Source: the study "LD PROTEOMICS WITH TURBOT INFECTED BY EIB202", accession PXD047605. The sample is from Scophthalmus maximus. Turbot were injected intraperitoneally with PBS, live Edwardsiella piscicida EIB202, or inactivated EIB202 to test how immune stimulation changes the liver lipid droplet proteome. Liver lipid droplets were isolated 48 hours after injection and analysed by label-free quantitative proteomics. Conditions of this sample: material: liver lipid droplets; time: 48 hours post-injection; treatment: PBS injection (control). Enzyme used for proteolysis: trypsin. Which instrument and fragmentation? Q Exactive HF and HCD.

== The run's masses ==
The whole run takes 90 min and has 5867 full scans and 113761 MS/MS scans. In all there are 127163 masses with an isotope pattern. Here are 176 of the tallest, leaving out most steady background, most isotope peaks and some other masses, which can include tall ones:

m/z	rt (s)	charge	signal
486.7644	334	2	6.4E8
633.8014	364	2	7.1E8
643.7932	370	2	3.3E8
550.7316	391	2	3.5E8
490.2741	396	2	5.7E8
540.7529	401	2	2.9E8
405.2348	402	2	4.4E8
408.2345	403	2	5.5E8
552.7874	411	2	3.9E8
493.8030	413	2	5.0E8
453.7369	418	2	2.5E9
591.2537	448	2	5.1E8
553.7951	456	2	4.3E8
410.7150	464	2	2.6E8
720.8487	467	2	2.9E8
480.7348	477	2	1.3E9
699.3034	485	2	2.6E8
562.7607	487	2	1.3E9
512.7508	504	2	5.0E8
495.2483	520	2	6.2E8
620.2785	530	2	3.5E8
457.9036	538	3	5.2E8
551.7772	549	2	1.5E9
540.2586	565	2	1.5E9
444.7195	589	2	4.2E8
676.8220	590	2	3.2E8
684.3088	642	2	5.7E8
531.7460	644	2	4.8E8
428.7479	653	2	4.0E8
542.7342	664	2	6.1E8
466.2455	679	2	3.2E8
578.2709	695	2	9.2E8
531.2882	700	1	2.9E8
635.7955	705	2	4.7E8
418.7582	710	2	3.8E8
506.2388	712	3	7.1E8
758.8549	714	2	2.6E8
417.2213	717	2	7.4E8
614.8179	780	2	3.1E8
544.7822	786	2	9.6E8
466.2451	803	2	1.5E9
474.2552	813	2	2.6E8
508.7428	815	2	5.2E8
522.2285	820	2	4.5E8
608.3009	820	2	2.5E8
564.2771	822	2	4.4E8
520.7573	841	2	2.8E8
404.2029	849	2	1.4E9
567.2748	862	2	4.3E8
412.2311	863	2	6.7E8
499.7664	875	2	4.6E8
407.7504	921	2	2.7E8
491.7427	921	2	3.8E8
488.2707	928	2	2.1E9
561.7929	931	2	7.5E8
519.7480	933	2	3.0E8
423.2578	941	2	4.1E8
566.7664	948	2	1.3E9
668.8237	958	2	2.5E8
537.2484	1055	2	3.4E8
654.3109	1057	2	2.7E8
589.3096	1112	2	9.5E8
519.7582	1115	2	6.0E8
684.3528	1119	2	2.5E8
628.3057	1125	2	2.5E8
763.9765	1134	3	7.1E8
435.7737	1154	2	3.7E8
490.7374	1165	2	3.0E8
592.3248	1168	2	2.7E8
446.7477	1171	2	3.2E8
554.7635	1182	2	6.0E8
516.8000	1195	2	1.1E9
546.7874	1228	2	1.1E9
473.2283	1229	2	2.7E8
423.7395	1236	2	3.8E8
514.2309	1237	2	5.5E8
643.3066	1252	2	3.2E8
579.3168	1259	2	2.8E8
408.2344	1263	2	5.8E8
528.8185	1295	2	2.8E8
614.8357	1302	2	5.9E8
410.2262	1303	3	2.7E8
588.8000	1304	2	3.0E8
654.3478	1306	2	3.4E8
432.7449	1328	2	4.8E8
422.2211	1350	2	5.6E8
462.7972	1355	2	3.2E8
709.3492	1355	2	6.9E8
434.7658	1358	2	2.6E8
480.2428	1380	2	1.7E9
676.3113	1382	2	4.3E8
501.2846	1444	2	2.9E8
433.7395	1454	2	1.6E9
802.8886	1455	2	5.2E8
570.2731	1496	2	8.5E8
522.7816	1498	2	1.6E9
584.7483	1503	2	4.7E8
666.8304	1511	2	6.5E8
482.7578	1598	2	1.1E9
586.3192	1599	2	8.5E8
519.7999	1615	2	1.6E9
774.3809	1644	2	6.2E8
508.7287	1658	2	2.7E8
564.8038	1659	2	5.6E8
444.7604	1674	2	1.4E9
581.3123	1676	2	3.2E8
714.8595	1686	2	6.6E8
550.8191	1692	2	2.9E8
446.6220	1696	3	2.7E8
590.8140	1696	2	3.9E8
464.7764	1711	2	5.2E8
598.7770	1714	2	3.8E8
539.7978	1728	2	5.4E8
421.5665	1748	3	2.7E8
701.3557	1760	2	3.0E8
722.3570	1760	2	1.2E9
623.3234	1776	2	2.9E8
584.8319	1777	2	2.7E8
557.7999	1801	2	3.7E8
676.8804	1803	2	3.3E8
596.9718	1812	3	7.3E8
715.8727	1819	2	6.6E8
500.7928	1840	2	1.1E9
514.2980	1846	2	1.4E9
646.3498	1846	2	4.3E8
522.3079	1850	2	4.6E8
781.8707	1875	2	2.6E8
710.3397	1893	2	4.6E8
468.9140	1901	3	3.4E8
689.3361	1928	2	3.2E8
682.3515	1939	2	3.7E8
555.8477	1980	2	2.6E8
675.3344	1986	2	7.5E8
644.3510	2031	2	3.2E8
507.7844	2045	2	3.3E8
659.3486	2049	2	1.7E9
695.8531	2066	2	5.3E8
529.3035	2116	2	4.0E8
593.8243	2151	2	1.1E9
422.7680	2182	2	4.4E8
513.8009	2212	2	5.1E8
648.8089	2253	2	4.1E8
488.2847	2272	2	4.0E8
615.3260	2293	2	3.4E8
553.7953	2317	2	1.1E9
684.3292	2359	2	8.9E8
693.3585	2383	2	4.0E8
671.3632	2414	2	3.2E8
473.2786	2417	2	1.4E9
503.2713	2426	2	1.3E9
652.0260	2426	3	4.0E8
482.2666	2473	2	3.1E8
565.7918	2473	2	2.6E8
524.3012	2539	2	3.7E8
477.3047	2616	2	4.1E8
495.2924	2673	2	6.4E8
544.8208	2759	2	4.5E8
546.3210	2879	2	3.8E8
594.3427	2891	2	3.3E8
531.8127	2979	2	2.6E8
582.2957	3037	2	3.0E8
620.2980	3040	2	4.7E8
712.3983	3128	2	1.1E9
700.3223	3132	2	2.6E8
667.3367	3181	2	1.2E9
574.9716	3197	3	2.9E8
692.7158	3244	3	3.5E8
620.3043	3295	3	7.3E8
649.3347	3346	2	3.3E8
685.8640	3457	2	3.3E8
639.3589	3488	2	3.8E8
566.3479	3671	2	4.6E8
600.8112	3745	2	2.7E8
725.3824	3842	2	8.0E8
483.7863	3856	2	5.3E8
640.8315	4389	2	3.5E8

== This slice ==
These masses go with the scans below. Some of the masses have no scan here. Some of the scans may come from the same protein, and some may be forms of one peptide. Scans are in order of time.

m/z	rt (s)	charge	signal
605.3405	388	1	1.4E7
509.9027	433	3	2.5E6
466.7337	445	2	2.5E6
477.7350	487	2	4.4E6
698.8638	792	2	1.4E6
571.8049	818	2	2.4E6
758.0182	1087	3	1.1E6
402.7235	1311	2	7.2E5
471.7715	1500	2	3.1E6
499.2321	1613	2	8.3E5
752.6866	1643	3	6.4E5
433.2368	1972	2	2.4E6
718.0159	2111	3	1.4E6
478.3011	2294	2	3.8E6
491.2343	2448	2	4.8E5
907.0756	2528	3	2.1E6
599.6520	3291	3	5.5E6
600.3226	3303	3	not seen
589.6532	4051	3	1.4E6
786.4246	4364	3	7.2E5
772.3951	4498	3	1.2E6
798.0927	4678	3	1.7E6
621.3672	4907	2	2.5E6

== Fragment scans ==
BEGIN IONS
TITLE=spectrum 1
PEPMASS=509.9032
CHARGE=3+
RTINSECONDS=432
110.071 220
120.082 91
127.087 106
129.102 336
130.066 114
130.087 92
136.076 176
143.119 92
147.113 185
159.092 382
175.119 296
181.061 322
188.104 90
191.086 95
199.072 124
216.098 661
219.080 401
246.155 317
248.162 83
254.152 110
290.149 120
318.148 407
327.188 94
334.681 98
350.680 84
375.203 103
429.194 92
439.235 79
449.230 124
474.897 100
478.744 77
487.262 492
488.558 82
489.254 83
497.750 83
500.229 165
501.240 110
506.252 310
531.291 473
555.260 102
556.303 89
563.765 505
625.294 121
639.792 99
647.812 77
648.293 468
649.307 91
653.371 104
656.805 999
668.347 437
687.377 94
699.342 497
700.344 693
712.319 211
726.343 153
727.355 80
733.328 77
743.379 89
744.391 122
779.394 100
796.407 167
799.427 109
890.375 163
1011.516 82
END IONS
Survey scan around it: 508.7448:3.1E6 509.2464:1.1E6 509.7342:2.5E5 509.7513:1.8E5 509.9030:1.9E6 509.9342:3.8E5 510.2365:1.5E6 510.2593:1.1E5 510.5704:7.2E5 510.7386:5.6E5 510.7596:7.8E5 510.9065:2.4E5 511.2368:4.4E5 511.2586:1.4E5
Peptide: SQWDNTQHGVEAR 99%
Protein: Putative utrophin (SMAX5B_019673, A0A2U9CTT6)
Identified fragments: 110.071 (Imm-H), 159.092 (Imm-W), 175.119 (y1), 188.104 (y3²⁺), 199.072 (b2-NH3), 216.098 (b2), 246.155 (y2), 334.681 (y6²⁺), 375.203 (y3), 449.230 (y8²⁺), 506.252 (y9²⁺), 531.291 (y5), 555.260 (y10-NH3²⁺), 563.765 (y10²⁺), 648.293 (y11-NH3²⁺), 656.805 (y11²⁺), 668.347 (y6), 712.319 (y12-NH3²⁺), 796.407 (y7)

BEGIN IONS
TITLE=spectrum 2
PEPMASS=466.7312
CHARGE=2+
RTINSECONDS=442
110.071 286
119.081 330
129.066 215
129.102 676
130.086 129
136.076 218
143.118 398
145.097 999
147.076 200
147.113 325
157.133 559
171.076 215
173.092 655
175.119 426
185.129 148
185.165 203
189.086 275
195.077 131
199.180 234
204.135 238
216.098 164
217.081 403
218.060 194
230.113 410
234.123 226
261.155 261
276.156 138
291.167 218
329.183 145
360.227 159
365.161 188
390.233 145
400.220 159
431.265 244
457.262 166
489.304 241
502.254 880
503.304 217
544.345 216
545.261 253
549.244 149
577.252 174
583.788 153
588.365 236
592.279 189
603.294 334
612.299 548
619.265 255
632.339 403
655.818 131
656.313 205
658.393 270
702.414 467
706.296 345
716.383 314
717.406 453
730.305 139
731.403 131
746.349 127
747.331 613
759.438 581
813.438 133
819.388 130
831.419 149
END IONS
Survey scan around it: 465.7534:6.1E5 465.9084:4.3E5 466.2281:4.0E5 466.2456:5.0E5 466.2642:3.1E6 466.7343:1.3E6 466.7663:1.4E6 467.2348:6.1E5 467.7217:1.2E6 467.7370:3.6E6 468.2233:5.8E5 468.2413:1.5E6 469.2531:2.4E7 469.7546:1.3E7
Peptide: TDLTPEEK 95%
Protein: Putative utrophin (SMAX5B_019673, A0A2U9CTT6)
Identified fragments: 129.102 (y1-H2O), 130.086 (y1-NH3), 147.113 (y1), 189.086 (a2), 217.081 (b2), 276.156 (y2), 502.254 (y4), 603.294 (y5), 716.383 (y6), 831.419 (y7)

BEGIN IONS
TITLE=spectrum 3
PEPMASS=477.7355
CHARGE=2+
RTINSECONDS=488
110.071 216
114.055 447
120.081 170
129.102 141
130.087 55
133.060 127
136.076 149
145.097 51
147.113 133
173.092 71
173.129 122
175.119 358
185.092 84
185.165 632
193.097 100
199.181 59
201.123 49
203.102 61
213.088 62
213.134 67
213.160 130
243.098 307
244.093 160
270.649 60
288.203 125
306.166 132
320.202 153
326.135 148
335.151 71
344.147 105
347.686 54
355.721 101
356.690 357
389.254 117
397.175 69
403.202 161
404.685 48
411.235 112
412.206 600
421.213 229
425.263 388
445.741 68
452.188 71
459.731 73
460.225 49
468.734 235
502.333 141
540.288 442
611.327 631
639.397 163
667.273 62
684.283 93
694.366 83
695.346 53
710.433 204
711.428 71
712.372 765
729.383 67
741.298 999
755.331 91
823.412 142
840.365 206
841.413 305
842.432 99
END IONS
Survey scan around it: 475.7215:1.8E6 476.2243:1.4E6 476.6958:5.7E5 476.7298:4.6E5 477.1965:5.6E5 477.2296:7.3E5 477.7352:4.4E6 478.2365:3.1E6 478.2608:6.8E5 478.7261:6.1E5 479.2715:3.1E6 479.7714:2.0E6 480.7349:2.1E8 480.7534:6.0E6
Peptide: [+42.0106]-AETADHIR 99%
Protein: BolA-like protein 2 (zgc:112271, A0A2U9AVN9)
Identified fragments: 110.071 (Imm-H), 114.055 (b1), 145.097 (internal TA-CO), 173.092 (internal TA), 175.119 (y1), 243.098 (b2), 270.649 (y4²⁺), 288.203 (y2), 306.166 (y5²⁺), 326.135 (b3-H2O), 344.147 (b3), 347.686 (y6-H2O²⁺), 356.690 (y6²⁺), 397.175 (b4-H2O), 412.206 (y7-H2O²⁺), 421.213 (y7²⁺), 425.263 (y3), 468.734 (p-H2O²⁺), 540.288 (y4), 611.327 (y5), 667.273 (b6), 694.366 (y6-H2O), 695.346 (y6-NH3), 712.372 (y6), 823.412 (y7-H2O), 841.413 (y7)
Probable co-eluting peptide: DQAHILTR, charge 2, m/z 477.26; its peaks: 244.093 (b2), 452.188 (b4), 502.333 (y4), 639.397 (y5), 710.433 (y6)

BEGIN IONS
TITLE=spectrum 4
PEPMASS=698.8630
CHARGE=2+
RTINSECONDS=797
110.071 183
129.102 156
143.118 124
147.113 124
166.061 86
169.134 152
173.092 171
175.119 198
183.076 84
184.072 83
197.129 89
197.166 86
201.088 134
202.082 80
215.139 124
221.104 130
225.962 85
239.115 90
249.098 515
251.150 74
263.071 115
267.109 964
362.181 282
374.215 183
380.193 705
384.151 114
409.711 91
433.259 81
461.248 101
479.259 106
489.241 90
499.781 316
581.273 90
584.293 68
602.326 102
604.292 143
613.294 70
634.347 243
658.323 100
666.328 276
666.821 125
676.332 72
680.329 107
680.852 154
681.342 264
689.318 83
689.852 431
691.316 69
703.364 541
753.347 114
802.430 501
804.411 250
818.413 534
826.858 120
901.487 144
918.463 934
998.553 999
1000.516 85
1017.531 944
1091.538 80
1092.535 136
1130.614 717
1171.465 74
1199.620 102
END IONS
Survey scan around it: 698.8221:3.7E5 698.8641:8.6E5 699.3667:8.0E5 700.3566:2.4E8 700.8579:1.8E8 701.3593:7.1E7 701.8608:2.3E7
Peptide: EHLVNTTLDQAR 99%
Protein: Putative utrophin (SMAX5B_019673, A0A2U9CTT6)
Identified fragments: 110.071 (Imm-H), 175.119 (y1), 197.129 (internal TL-H2O), 215.139 (internal TL), 239.115 (a2), 249.098 (b2-H2O), 251.150 (internal HL), 267.109 (b2), 362.181 (b3-H2O), 374.215 (y3), 380.193 (b3), 461.248 (b4-H2O), 479.259 (b4), 489.241 (y4), 602.326 (y5), 634.347 (y11²⁺), 689.852 (p-H2O²⁺), 918.463 (y8), 1017.531 (y9), 1130.614 (y10)

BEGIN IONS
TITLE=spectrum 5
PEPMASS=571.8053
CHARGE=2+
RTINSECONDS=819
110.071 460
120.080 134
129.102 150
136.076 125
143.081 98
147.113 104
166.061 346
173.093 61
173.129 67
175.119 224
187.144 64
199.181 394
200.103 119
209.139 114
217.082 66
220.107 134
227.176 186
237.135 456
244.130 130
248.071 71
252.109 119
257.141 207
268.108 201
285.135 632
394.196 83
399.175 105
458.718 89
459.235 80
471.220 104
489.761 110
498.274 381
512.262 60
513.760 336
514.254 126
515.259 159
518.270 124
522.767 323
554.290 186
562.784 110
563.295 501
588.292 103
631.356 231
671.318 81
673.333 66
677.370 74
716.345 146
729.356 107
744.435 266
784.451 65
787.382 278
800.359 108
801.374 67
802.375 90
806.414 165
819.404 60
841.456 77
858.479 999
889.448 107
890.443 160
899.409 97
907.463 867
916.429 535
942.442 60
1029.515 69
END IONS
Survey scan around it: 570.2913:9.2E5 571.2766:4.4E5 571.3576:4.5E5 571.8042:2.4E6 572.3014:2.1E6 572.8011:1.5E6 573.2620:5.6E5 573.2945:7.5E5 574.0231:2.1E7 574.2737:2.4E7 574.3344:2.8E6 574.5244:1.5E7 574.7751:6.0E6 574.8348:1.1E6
Peptide: FHNLLQQSR 99%
Protein: Putative utrophin (SMAX5B_019673, A0A2U9CTT6)
Identified fragments: 110.071 (Imm-H), 120.080 (Imm-F), 175.119 (y1), 257.141 (a2), 285.135 (b2), 399.175 (b3), 489.761 (y8-NH3²⁺), 498.274 (y8²⁺), 512.262 (b4), 518.270 (y4), 563.295 (p-NH3²⁺), 631.356 (y5), 744.435 (y6), 841.456 (y7-NH3), 858.479 (y7)

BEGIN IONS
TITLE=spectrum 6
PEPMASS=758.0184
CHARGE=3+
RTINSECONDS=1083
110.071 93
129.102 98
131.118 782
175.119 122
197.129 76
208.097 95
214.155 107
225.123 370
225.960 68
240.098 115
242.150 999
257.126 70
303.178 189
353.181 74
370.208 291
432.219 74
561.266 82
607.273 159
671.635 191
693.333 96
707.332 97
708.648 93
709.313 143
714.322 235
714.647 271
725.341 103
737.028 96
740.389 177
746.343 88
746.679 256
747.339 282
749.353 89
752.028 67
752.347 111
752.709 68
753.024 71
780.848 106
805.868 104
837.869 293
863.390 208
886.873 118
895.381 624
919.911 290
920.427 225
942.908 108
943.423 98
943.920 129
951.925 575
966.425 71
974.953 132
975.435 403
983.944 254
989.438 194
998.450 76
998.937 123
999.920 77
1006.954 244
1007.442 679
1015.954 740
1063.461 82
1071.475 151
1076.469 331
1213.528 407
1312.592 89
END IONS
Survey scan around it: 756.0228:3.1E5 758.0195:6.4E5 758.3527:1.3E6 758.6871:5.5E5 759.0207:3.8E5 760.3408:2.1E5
Peptide: LQQLDNM[+15.9949]TVHSNQWEEQR 99%
Protein: Putative utrophin (SMAX5B_019673, A0A2U9CTT6)
Identified fragments: 110.071 (Imm-H), 175.119 (y1), 208.097 (y3-NH3²⁺), 214.155 (a2), 225.123 (b2-NH3), 242.150 (b2), 257.126 (internal QQ), 303.178 (y2), 353.181 (b3-NH3), 370.208 (b3), 432.219 (y3), 561.266 (y4), 607.273 (y9²⁺), 707.332 (y11²⁺), 747.339 (y5), 752.347 (p-NH3³⁺), 780.848 (y12²⁺), 805.868 (y13-CH4SO²⁺), 837.869 (y13²⁺), 886.873 (y14-NH3²⁺), 895.381 (y14²⁺), 942.908 (y15-H2O²⁺), 943.423 (b8-NH3), 951.925 (y15²⁺), 989.438 (y7), 1006.954 (y16-H2O²⁺), 1007.442 (y16-NH3²⁺), 1015.954 (y16²⁺), 1071.475 (y17-NH3²⁺), 1076.469 (y8), 1213.528 (y9), 1312.592 (y10)

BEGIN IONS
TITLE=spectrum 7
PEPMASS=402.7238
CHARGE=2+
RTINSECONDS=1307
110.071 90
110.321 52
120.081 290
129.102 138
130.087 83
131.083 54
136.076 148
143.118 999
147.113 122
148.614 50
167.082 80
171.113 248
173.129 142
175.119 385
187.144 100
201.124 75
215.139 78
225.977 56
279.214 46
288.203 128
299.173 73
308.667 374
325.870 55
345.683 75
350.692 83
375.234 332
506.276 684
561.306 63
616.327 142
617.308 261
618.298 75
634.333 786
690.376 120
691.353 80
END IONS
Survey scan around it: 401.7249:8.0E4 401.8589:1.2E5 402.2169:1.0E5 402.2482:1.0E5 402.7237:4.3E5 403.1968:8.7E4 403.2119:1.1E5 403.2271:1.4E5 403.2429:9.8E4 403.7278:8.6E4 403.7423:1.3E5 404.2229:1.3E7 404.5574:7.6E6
Peptide: GLQMSLR 99%
Protein: Putative utrophin (SMAX5B_019673, A0A2U9CTT6)
Identified fragments: 143.118 (a2), 171.113 (b2), 173.129 (internal SL-CO), 175.119 (y1), 201.124 (internal SL), 288.203 (y2), 299.173 (b3), 308.667 (y5-H2O²⁺), 375.234 (y3), 506.276 (y4), 616.327 (y5-H2O), 617.308 (y5-NH3), 634.333 (y5)

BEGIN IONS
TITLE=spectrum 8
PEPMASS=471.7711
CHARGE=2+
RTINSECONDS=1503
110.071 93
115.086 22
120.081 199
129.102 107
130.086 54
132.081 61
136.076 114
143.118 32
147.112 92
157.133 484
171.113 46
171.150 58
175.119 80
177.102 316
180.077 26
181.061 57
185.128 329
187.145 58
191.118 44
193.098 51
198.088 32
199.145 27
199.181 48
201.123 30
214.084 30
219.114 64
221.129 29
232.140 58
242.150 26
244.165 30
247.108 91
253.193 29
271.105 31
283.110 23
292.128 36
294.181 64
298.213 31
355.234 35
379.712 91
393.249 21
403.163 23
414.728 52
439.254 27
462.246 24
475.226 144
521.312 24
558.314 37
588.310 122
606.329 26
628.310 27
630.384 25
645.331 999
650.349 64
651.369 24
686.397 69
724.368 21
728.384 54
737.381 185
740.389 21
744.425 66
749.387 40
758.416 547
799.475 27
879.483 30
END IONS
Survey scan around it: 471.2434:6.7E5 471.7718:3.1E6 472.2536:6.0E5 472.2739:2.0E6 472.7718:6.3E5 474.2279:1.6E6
Peptide: ALIGLNEGR 99%
Protein: Putative utrophin (SMAX5B_019673, A0A2U9CTT6)
Identified fragments: 143.118 (internal IG-CO), 157.133 (a2), 171.113 (internal IG), 175.119 (y1), 185.128 (b2), 232.140 (y2), 298.213 (b3), 355.234 (b4), 379.712 (y7²⁺), 475.226 (y4), 588.310 (y5), 628.310 (y6-NH3), 645.331 (y6), 758.416 (y7)

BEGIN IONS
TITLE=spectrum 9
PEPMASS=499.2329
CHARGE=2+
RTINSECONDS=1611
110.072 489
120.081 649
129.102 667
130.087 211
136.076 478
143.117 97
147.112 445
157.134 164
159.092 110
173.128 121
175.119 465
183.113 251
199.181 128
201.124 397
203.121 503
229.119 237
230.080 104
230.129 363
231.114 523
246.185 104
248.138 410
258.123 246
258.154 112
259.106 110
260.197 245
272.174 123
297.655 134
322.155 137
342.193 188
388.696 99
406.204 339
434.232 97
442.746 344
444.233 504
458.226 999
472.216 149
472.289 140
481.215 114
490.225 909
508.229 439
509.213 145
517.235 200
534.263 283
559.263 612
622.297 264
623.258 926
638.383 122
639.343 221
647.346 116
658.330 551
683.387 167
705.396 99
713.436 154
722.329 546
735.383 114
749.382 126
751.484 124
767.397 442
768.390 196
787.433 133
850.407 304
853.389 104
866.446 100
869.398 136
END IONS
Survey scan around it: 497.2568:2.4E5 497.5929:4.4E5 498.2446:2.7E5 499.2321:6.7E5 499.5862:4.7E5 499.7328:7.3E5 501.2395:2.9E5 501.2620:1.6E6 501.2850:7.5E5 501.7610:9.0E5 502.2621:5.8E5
Peptide: QFVDWM[+15.9949]R 99%
Protein: Putative utrophin (SMAX5B_019673, A0A2U9CTT6)
Identified fragments: 120.081 (Imm-F), 159.092 (Imm-W), 175.119 (y1), 248.138 (a2), 258.123 (b2-H2O), 258.154 (y2-CH4SO), 259.106 (b2-NH3), 322.155 (y2), 444.233 (y3-CH4SO), 472.216 (b4-H2O), 490.225 (b4), 508.229 (y3), 559.263 (y4-CH4SO), 623.258 (y4), 658.330 (y5-CH4SO), 722.329 (y5), 869.398 (y6)

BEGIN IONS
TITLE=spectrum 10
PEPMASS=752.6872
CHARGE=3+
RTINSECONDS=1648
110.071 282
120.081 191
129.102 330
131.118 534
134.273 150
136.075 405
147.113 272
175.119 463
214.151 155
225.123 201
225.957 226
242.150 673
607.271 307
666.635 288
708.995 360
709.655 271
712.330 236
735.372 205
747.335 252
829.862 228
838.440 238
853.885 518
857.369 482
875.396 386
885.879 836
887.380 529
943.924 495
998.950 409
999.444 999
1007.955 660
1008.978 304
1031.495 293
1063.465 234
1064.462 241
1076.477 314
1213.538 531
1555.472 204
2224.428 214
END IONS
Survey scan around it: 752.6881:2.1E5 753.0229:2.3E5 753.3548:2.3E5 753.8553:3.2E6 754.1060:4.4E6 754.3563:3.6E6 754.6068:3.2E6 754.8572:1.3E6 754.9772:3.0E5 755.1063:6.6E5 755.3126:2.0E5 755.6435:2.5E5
Relative to scan 6, the neutral mass is about 15.99 Da lighter. Shared peaks include that scan's b2, y1, y5, y8, y9 and y9²⁺. Moved by the same mass, divided by the ion's charge: scan 6's y13²⁺ to 829.862, y14²⁺ to 887.380, y15²⁺ to 943.924, y16²⁺ to 1007.955.
Peptide: LQQLDNMTVHSNQWEEQR 99%
Protein: Putative utrophin (SMAX5B_019673, A0A2U9CTT6)
Identified fragments: 110.071 (Imm-H), 175.119 (y1), 214.151 (a2), 225.123 (b2-NH3), 242.150 (b2), 607.271 (y9²⁺), 747.335 (y5), 829.862 (y13²⁺), 875.396 (y6), 887.380 (y14²⁺), 943.924 (y15²⁺), 998.950 (y16-H2O²⁺), 999.444 (y16-NH3²⁺), 1007.955 (y16²⁺), 1063.465 (y17-NH3²⁺), 1076.477 (y8), 1213.538 (y9)

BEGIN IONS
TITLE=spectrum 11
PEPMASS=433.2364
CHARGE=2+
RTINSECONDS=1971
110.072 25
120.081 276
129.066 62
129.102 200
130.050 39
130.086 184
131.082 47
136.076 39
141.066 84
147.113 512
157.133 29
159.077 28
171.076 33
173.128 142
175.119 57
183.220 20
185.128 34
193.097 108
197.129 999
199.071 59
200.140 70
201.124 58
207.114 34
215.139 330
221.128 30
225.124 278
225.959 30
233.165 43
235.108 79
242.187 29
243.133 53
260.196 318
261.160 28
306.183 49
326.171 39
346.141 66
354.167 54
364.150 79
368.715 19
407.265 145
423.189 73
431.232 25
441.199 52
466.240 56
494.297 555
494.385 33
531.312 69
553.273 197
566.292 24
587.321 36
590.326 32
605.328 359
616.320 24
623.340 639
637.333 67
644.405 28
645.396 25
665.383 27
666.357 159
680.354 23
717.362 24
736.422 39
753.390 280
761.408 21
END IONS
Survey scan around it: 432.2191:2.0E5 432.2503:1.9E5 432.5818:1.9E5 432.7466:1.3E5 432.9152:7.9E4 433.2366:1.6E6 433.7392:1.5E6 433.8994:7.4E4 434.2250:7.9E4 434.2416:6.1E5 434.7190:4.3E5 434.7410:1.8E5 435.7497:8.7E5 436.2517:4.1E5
Peptide: ELESFLK 99%
Protein: Putative utrophin (SMAX5B_019673, A0A2U9CTT6)
Identified fragments: 120.081 (Imm-F), 129.102 (y1-H2O), 130.086 (y1-NH3), 147.113 (y1), 207.114 (internal SF-CO), 215.139 (a2), 225.124 (b2-H2O), 233.165 (internal FL-CO), 235.108 (internal SF), 242.187 (y2-H2O), 243.133 (b2), 260.196 (y2), 261.160 (internal FL), 346.141 (internal ESF-H2O), 354.167 (b3-H2O), 364.150 (internal ESF), 368.715 (y6²⁺), 407.265 (y3), 441.199 (b4-H2O), 494.297 (y4), 605.328 (y5-H2O), 623.340 (y5), 736.422 (y6)

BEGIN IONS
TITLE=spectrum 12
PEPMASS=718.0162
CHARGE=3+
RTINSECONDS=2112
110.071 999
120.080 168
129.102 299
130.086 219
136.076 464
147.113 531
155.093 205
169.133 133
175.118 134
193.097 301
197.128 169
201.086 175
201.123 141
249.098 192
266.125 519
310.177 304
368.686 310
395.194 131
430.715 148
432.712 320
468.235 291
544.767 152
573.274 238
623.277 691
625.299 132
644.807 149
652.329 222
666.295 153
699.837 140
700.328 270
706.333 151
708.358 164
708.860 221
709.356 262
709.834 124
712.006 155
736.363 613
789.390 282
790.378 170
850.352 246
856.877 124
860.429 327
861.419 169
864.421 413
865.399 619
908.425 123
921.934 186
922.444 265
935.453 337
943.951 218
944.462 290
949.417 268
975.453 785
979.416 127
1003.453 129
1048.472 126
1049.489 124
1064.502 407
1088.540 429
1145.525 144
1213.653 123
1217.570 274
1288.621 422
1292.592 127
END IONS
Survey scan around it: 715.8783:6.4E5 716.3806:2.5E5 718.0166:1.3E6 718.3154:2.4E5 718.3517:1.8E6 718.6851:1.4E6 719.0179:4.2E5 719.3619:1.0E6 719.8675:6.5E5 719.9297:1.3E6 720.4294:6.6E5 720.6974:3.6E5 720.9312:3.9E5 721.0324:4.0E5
Peptide: HQLEDIQAEIDAHNDIYK 99%
Protein: Putative utrophin (SMAX5B_019673, A0A2U9CTT6)
Identified fragments: 110.071 (Imm-H), 129.102 (y1-H2O), 130.086 (y1-NH3), 136.076 (Imm-Y), 147.113 (y1), 201.086 (internal AE), 249.098 (b2-NH3), 266.125 (b2), 310.177 (y2), 368.686 (b6²⁺), 395.194 (y6²⁺), 430.715 (y7²⁺), 432.712 (b7²⁺), 468.235 (b8²⁺), 544.767 (y9²⁺), 623.277 (b5), 644.807 (y11²⁺), 652.329 (y5), 699.837 (y12-H2O²⁺), 700.328 (y12-NH3²⁺), 712.006 (p-H2O³⁺), 736.363 (b6), 789.390 (y6), 856.877 (b15-NH3²⁺), 860.429 (y7), 864.421 (b7), 865.399 (b15²⁺), 921.934 (b16²⁺), 935.453 (b8), 943.951 (y16²⁺), 975.453 (y8), 1003.453 (b17²⁺), 1064.502 (b9), 1088.540 (y9), 1217.570 (y10), 1288.621 (y11), 1292.592 (b11)

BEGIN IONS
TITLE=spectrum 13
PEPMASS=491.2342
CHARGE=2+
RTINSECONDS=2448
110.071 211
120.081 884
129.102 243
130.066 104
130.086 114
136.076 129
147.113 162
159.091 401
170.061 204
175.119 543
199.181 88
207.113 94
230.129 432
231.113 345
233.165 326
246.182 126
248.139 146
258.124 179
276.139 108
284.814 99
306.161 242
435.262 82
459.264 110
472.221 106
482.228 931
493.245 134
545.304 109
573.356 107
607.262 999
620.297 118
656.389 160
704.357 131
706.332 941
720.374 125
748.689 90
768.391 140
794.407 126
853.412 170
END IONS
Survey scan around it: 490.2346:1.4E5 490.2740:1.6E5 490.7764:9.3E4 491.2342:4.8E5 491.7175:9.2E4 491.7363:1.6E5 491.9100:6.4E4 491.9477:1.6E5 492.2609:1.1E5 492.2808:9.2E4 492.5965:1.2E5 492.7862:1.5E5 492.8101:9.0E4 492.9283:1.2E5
Against scan 9, this peptide measures about 16.00 Da lighter. Shared peaks include scan 9's y1. Shifted by that mass: that scan's y2 to 306.161, y4 to 607.262, y5 to 706.332, y6 to 853.412.
Peptide: QFVDWMR 95%
Protein: Putative utrophin (SMAX5B_019673, A0A2U9CTT6)
Identified fragments: 120.081 (Imm-F), 159.091 (Imm-W), 175.119 (y1), 248.139 (a2), 258.124 (b2-H2O), 276.139 (b2), 306.161 (y2), 472.221 (b4-H2O), 482.228 (p-H2O²⁺), 607.262 (y4), 706.332 (y5), 853.412 (y6)

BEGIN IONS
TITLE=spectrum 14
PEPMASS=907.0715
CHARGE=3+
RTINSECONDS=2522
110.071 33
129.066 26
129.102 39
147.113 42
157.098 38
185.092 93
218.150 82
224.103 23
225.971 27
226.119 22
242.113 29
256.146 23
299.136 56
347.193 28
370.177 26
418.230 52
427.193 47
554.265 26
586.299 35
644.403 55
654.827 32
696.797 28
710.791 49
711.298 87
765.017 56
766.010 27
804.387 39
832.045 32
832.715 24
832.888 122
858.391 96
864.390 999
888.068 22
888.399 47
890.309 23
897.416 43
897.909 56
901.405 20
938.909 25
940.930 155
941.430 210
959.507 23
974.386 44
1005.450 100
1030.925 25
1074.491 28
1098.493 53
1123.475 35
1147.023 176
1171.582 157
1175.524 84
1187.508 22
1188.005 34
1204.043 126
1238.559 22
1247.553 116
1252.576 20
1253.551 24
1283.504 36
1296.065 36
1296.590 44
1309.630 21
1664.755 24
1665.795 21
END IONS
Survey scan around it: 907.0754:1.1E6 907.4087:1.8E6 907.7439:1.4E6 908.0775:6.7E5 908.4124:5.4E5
Peptide: GAPSGGPWESEGPSDHPDEADLLAEAK 99%
Protein: Putative utrophin (SMAX5B_019673, A0A2U9CTT6)
Identified fragments: 110.071 (Imm-H), 129.066 (b2), 129.102 (y1-H2O), 147.113 (y1), 157.098 (internal PS-CO), 185.092 (internal PS), 218.150 (y2), 224.103 (internal PSG-H2O), 226.119 (b3), 242.113 (internal PSG), 299.136 (internal PSGG), 347.193 (y3), 370.177 (b5), 418.230 (y4), 427.193 (b6), 586.299 (y11²⁺), 644.403 (y6), 654.827 (y12²⁺), 804.387 (y15²⁺), 832.045 (y24³⁺), 832.888 (y16²⁺), 864.390 (y25³⁺), 888.068 (y26³⁺), 888.399 (y17-H2O²⁺), 897.416 (y17²⁺), 901.405 (p-NH3³⁺), 940.930 (y18²⁺), 941.430 (y18²⁺+i), 959.507 (y9), 1005.450 (y19²⁺), 1098.493 (y20²⁺), 1147.023 (y21²⁺), 1171.582 (y11), 1175.524 (y22²⁺), 1204.043 (y23²⁺), 1238.559 (y24-H2O²⁺), 1247.553 (y24²⁺), 1296.065 (y25²⁺), 1664.755 (y16)

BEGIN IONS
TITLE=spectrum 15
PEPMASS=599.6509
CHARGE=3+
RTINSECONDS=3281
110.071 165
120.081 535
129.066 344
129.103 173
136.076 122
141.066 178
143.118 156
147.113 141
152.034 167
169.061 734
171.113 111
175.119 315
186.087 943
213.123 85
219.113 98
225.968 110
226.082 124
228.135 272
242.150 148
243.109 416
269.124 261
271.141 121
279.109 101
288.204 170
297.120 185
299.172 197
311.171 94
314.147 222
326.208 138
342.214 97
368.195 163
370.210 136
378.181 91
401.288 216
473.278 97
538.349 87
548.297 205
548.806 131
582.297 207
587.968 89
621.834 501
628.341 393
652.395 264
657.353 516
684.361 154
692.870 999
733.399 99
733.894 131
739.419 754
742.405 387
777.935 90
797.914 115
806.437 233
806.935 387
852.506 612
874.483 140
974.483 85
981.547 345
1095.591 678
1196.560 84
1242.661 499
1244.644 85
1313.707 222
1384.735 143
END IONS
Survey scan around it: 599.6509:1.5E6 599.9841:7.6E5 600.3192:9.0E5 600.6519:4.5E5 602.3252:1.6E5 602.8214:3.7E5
Peptide: GQGAVAAFNELSNHLLR 99%
Protein: Putative utrophin (SMAX5B_019673, A0A2U9CTT6)
Identified fragments: 110.071 (Imm-H), 120.081 (Imm-F), 129.066 (internal GA), 143.118 (internal AV-CO), 169.061 (b2-NH3), 171.113 (internal AV), 175.119 (y1), 186.087 (b2), 219.113 (internal AF), 226.082 (b3-NH3), 228.135 (internal GAV), 242.150 (internal AVA), 243.109 (b3), 288.204 (y2), 297.120 (b4-NH3), 299.172 (internal GAVA), 314.147 (b4), 401.288 (y3), 538.349 (y4), 548.297 (y9²⁺), 621.834 (y10²⁺), 652.395 (y5), 657.353 (y11²⁺), 684.361 (y12-NH3²⁺), 692.870 (y12²⁺), 733.399 (y13-H2O²⁺), 733.894 (y13-NH3²⁺), 739.419 (y6), 742.405 (y13²⁺), 797.914 (y15-NH3²⁺), 806.437 (y15²⁺), 806.935 (y15²⁺+i), 852.506 (y7), 981.547 (y8), 1095.591 (y9), 1242.661 (y10), 1313.707 (y11), 1384.735 (y12)

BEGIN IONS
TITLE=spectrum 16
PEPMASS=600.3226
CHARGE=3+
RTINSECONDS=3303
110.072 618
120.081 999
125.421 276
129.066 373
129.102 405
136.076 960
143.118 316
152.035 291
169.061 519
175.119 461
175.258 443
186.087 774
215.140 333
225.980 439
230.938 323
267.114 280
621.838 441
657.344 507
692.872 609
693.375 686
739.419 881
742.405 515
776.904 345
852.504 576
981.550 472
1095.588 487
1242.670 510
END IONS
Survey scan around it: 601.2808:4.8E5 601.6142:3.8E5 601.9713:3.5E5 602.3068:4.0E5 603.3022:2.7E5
Peptide: GQGAVAAFNELSNHLLR at M+2 99%
Protein: Putative utrophin (SMAX5B_019673, A0A2U9CTT6)
Identified fragments: 110.072 (Imm-H), 120.081 (Imm-F), 129.066 (internal GA), 169.061 (b2-NH3), 175.119 (y1), 186.087 (b2), 621.838 (y10²⁺), 657.344 (y11²⁺), 692.872 (y12²⁺), 693.375 (y12²⁺+i), 739.419 (y6), 742.405 (y13²⁺), 852.504 (y7), 981.550 (y8), 1095.588 (y9), 1242.670 (y10)

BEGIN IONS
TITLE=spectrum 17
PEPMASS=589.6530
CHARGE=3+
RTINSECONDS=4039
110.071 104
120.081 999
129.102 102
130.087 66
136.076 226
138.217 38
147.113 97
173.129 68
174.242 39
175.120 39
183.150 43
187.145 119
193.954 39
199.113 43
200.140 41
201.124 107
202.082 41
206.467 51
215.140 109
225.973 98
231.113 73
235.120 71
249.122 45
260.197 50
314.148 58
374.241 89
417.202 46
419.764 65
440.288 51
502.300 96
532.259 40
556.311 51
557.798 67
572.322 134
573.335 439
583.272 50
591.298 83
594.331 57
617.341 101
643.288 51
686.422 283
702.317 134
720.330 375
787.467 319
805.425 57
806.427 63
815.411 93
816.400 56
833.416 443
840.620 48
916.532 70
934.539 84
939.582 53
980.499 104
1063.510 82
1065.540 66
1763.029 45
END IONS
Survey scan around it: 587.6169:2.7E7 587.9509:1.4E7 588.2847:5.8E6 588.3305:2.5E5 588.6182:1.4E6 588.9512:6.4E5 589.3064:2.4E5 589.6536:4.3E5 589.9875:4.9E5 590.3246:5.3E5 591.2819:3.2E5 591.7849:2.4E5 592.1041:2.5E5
Peptide: HPQLEDIFTLAQNIK 99%
Protein: Putative utrophin (SMAX5B_019673, A0A2U9CTT6)
Identified fragments: 110.071 (Imm-H), 120.081 (Imm-F), 129.102 (y1-H2O), 130.087 (y1-NH3), 147.113 (y1), 187.145 (internal TL-CO), 215.140 (internal TL), 231.113 (internal FT-H2O), 235.120 (b2), 249.122 (internal FT), 260.197 (y2), 314.148 (internal AQN), 374.241 (y3), 502.300 (y4), 532.259 (b9-H2O²⁺), 556.311 (y5-NH3), 573.335 (y5), 583.272 (internal PQLED), 686.422 (y6), 702.317 (b6-H2O), 720.330 (b6), 787.467 (y7), 805.425 (a7), 815.411 (b7-H2O), 833.416 (b7), 916.532 (y8-H2O), 934.539 (y8)

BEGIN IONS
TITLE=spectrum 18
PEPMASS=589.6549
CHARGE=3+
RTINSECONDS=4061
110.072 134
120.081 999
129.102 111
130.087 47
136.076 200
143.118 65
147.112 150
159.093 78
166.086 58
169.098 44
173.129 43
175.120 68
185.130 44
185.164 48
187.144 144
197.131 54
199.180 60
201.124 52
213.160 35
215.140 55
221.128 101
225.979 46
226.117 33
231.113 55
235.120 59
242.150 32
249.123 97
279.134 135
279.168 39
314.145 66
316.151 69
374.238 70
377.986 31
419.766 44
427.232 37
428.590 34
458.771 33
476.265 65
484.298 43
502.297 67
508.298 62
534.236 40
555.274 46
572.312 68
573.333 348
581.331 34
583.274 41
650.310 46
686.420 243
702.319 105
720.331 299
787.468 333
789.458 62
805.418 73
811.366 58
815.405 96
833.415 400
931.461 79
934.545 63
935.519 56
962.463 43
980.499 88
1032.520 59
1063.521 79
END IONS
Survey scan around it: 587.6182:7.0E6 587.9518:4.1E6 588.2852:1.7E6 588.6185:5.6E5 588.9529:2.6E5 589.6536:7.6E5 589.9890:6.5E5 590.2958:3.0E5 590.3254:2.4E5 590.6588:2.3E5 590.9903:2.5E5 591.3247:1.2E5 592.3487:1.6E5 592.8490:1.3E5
The same precursor as scan 17 and at about the same time. The peaks in common include scan 17's b7, y1, y3, y4, y5, y6, y7 and y8.
Peptide: HPQLEDIFTLAQNIK 99%
Protein: Putative utrophin (SMAX5B_019673, A0A2U9CTT6)
Identified fragments: 110.072 (Imm-H), 120.081 (Imm-F), 129.102 (y1-H2O), 130.087 (y1-NH3), 147.112 (y1), 185.130 (internal LA), 187.144 (internal TL-CO), 197.131 (internal TL-H2O), 215.140 (internal TL), 221.128 (internal FT-CO), 226.117 (internal PQ), 231.113 (internal FT-H2O), 235.120 (b2), 242.150 (internal QL), 249.123 (internal FT), 314.145 (internal AQN), 374.238 (y3), 427.232 (internal LAQN), 458.771 (y8-H2O²⁺), 476.265 (b4), 502.297 (y4), 573.333 (y5), 583.274 (internal PQLED), 686.420 (y6), 702.319 (b6-H2O), 720.331 (b6), 787.468 (y7), 805.418 (a7), 815.405 (b7-H2O), 833.415 (b7), 934.545 (y8), 962.463 (b8-H2O), 980.499 (b8), 1063.521 (b9-H2O)

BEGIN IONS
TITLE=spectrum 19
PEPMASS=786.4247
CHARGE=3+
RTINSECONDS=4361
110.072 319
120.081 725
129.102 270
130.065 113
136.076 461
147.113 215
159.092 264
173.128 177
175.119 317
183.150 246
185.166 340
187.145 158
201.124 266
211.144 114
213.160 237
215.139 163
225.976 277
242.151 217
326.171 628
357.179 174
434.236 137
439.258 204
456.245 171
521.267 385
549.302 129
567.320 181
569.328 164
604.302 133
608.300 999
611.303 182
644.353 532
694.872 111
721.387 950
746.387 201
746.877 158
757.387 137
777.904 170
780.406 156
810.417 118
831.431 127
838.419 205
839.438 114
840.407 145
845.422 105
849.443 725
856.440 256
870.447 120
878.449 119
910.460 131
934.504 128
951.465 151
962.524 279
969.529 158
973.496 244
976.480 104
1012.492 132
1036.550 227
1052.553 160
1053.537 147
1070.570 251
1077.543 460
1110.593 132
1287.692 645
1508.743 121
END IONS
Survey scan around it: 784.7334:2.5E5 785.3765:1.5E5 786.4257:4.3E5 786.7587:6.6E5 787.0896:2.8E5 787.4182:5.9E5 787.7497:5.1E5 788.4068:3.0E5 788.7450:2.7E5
Peptide: LVNELSAELTPLDIQLSSTASR 99%
Protein: Putative utrophin (SMAX5B_019673, A0A2U9CTT6)
Identified fragments: 173.128 (internal LS-CO), 175.119 (y1), 183.150 (internal PL-CO), 185.166 (a2), 187.145 (internal LT-CO), 201.124 (internal LS), 211.144 (internal PL), 213.160 (b2), 215.139 (internal LT), 242.151 (internal IQ), 326.171 (internal PLD), 357.179 (internal NEL), 434.236 (y4), 439.258 (internal PLDI), 456.245 (b4), 521.267 (y5), 569.328 (b5), 608.300 (y6), 644.353 (y12²⁺), 694.872 (y13²⁺), 721.387 (y7), 831.431 (y8-H2O), 849.443 (y8), 856.440 (b8), 962.524 (y9), 969.529 (b9), 1052.553 (b10-H2O), 1053.537 (b10-NH3), 1070.570 (b10), 1077.543 (y10), 1287.692 (y12)

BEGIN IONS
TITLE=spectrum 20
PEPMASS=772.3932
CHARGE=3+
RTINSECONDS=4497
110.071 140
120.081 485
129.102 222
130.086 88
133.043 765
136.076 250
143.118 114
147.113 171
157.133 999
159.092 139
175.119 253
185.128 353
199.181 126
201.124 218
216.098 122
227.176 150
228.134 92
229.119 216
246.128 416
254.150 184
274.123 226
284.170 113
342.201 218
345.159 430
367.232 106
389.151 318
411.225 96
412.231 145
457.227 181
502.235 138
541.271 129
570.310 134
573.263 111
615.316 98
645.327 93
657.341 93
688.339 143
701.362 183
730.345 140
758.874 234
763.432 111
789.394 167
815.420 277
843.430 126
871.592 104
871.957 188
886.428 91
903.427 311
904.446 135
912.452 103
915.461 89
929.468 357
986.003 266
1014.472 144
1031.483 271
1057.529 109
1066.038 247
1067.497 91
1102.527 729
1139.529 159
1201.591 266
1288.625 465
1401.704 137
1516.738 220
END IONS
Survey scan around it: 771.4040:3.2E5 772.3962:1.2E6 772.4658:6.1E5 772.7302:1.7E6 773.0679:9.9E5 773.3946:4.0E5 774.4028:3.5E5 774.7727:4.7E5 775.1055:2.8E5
Peptide: ALC[+57.0215]LDLLDLSVAQNTFEQHK 99%
Protein: Putative utrophin (SMAX5B_019673, A0A2U9CTT6)
Identified fragments: 110.071 (Imm-H), 120.081 (Imm-F), 129.102 (y1-H2O), 130.086 (y1-NH3), 133.043 (Imm-C(cam)), 147.113 (y1), 157.133 (a2), 185.128 (b2), 199.181 (internal LL-CO), 201.124 (internal LS), 216.098 (internal NT), 227.176 (internal LL), 229.119 (internal LD), 246.128 (internal LC[+57.0215]-CO), 274.123 (internal LC[+57.0215]), 284.170 (y2), 342.201 (internal LDL), 345.159 (b3), 389.151 (internal C[+57.0215]LD), 412.231 (y3), 457.227 (internal DLLD), 502.235 (internal LC[+57.0215]LD), 541.271 (y4), 573.263 (b5), 688.339 (y5), 701.362 (y12²⁺), 758.874 (y13²⁺), 789.394 (y6), 815.420 (y14²⁺), 871.957 (y15²⁺), 903.427 (y7), 929.468 (y16²⁺), 986.003 (y17²⁺), 1014.472 (y8-NH3), 1031.483 (y8), 1057.529 (y18-NH3²⁺), 1066.038 (y18²⁺), 1102.527 (y9), 1201.591 (y10), 1288.625 (y11), 1401.704 (y12), 1516.738 (y13)

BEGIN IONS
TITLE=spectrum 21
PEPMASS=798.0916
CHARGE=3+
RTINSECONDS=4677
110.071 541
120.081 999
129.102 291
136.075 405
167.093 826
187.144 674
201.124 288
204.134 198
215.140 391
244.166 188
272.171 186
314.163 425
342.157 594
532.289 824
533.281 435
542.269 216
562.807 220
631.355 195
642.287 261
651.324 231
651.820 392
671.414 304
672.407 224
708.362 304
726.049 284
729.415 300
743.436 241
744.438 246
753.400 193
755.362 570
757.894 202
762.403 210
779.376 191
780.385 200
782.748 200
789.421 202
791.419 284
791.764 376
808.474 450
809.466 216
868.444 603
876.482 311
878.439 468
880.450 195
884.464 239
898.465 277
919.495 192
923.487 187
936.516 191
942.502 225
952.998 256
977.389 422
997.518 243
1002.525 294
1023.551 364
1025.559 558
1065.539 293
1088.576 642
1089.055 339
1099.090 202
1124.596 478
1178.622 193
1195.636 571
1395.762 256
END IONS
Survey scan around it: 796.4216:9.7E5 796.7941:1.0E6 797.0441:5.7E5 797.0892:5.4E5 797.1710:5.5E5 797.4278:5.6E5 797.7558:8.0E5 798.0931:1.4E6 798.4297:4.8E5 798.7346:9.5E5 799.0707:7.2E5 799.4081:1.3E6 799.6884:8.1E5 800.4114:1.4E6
Peptide: KATWQPVGDLLIDSLQDHIDK 50% / TVQTPTMRSGGYGSIGRSSPKPK 15%
The fragments do not clearly separate these candidates.
Protein: Putative utrophin (SMAX5B_019673, A0A2U9CTT6), if the peptide is right
Identified fragments (best match): 110.071 (Imm-H), 129.102 (y1-H2O), 314.163 (y5²⁺), 755.362 (y6), 791.419 (y14²⁺), 868.444 (y7), 880.450 (y16-H2O²⁺)

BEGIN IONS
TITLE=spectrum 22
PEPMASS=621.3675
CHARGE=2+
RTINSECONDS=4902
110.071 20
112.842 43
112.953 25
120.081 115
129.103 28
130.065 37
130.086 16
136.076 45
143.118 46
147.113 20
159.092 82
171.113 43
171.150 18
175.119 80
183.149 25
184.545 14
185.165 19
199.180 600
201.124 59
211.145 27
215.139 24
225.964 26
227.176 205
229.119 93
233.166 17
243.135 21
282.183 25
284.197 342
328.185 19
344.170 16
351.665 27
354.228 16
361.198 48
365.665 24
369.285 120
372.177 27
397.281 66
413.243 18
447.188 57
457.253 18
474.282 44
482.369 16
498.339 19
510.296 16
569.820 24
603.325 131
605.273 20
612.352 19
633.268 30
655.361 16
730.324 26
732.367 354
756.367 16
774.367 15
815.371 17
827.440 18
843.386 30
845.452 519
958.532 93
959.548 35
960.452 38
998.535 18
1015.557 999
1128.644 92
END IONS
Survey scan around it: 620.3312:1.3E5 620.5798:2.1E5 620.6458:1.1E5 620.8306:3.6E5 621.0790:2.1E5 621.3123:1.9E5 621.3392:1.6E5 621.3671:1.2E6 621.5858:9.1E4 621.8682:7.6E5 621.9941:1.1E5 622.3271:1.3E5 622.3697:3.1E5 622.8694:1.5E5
Peptide: LLGLLEELWR 99%
Protein: Putative utrophin (SMAX5B_019673, A0A2U9CTT6)
Identified fragments: 143.118 (internal LG-CO), 159.092 (Imm-W), 171.113 (internal LG), 175.119 (y1), 199.180 (a2), 215.139 (internal LE-CO), 227.176 (b2), 243.135 (internal LE), 284.197 (b3), 344.170 (y2-NH3), 361.198 (y2), 369.285 (a4), 372.177 (internal LEE), 397.281 (b4), 457.253 (y3-NH3), 474.282 (y3), 603.325 (y4), 732.367 (y5), 827.440 (y6-H2O), 845.452 (y6), 958.532 (y7), 998.535 (y8-NH3), 1015.557 (y8), 1128.644 (y9)

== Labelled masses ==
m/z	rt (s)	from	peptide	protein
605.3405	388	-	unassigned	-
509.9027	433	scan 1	SQWDNTQHGVEAR	Putative utrophin (A0A2U9CTT6)
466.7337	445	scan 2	TDLTPEEK	Putative utrophin (A0A2U9CTT6)
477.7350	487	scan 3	[+42.0106]-AETADHIR	BolA-like protein 2 (A0A2U9AVN9)
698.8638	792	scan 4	EHLVNTTLDQAR	Putative utrophin (A0A2U9CTT6)
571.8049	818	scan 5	FHNLLQQSR	Putative utrophin (A0A2U9CTT6)
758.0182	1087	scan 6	LQQLDNM[+15.9949]TVHSNQWEEQR	Putative utrophin (A0A2U9CTT6)
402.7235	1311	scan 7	GLQMSLR	Putative utrophin (A0A2U9CTT6)
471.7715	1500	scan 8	ALIGLNEGR	Putative utrophin (A0A2U9CTT6)
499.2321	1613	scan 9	QFVDWM[+15.9949]R	Putative utrophin (A0A2U9CTT6)
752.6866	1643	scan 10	LQQLDNMTVHSNQWEEQR	Putative utrophin (A0A2U9CTT6)
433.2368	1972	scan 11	ELESFLK	Putative utrophin (A0A2U9CTT6)
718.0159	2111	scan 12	HQLEDIQAEIDAHNDIYK	Putative utrophin (A0A2U9CTT6)
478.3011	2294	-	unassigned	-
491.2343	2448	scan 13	QFVDWMR	Putative utrophin (A0A2U9CTT6)
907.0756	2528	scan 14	GAPSGGPWESEGPSDHPDEADLLAEAK	Putative utrophin (A0A2U9CTT6)
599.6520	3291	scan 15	GQGAVAAFNELSNHLLR	Putative utrophin (A0A2U9CTT6)
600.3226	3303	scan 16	GQGAVAAFNELSNHLLR at M+2	Putative utrophin (A0A2U9CTT6)
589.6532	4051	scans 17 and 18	HPQLEDIFTLAQNIK	Putative utrophin (A0A2U9CTT6)
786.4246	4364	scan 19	LVNELSAELTPLDIQLSSTASR	Putative utrophin (A0A2U9CTT6)
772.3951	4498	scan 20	ALC[+57.0215]LDLLDLSVAQNTFEQHK	Putative utrophin (A0A2U9CTT6)
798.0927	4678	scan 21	KATWQPVGDLLIDSLQDHIDK (uncertain)	Putative utrophin (A0A2U9CTT6), if the peptide is right
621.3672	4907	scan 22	LLGLLEELWR	Putative utrophin (A0A2U9CTT6)

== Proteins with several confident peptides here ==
- Scans 1, 2, 4, 5, 6, 7, 8, 9, 10, 11, 12, 13, 14, 15, 16, 17, 18, 19, 20 and 22: 16 peptides of Putative utrophin (SMAX5B_019673, A0A2U9CTT6). These scans cover residues 2402-2416, 2437-2467, 2472-2489, 2509-2525, 2566-2579, 2612-2629, 2686-2695, 2735-2746, 2768-2775, 2873-2894, 2997-3016, 3159-3165 and 3415-3441 of its 3481 residues. Scan 21 may belong here too.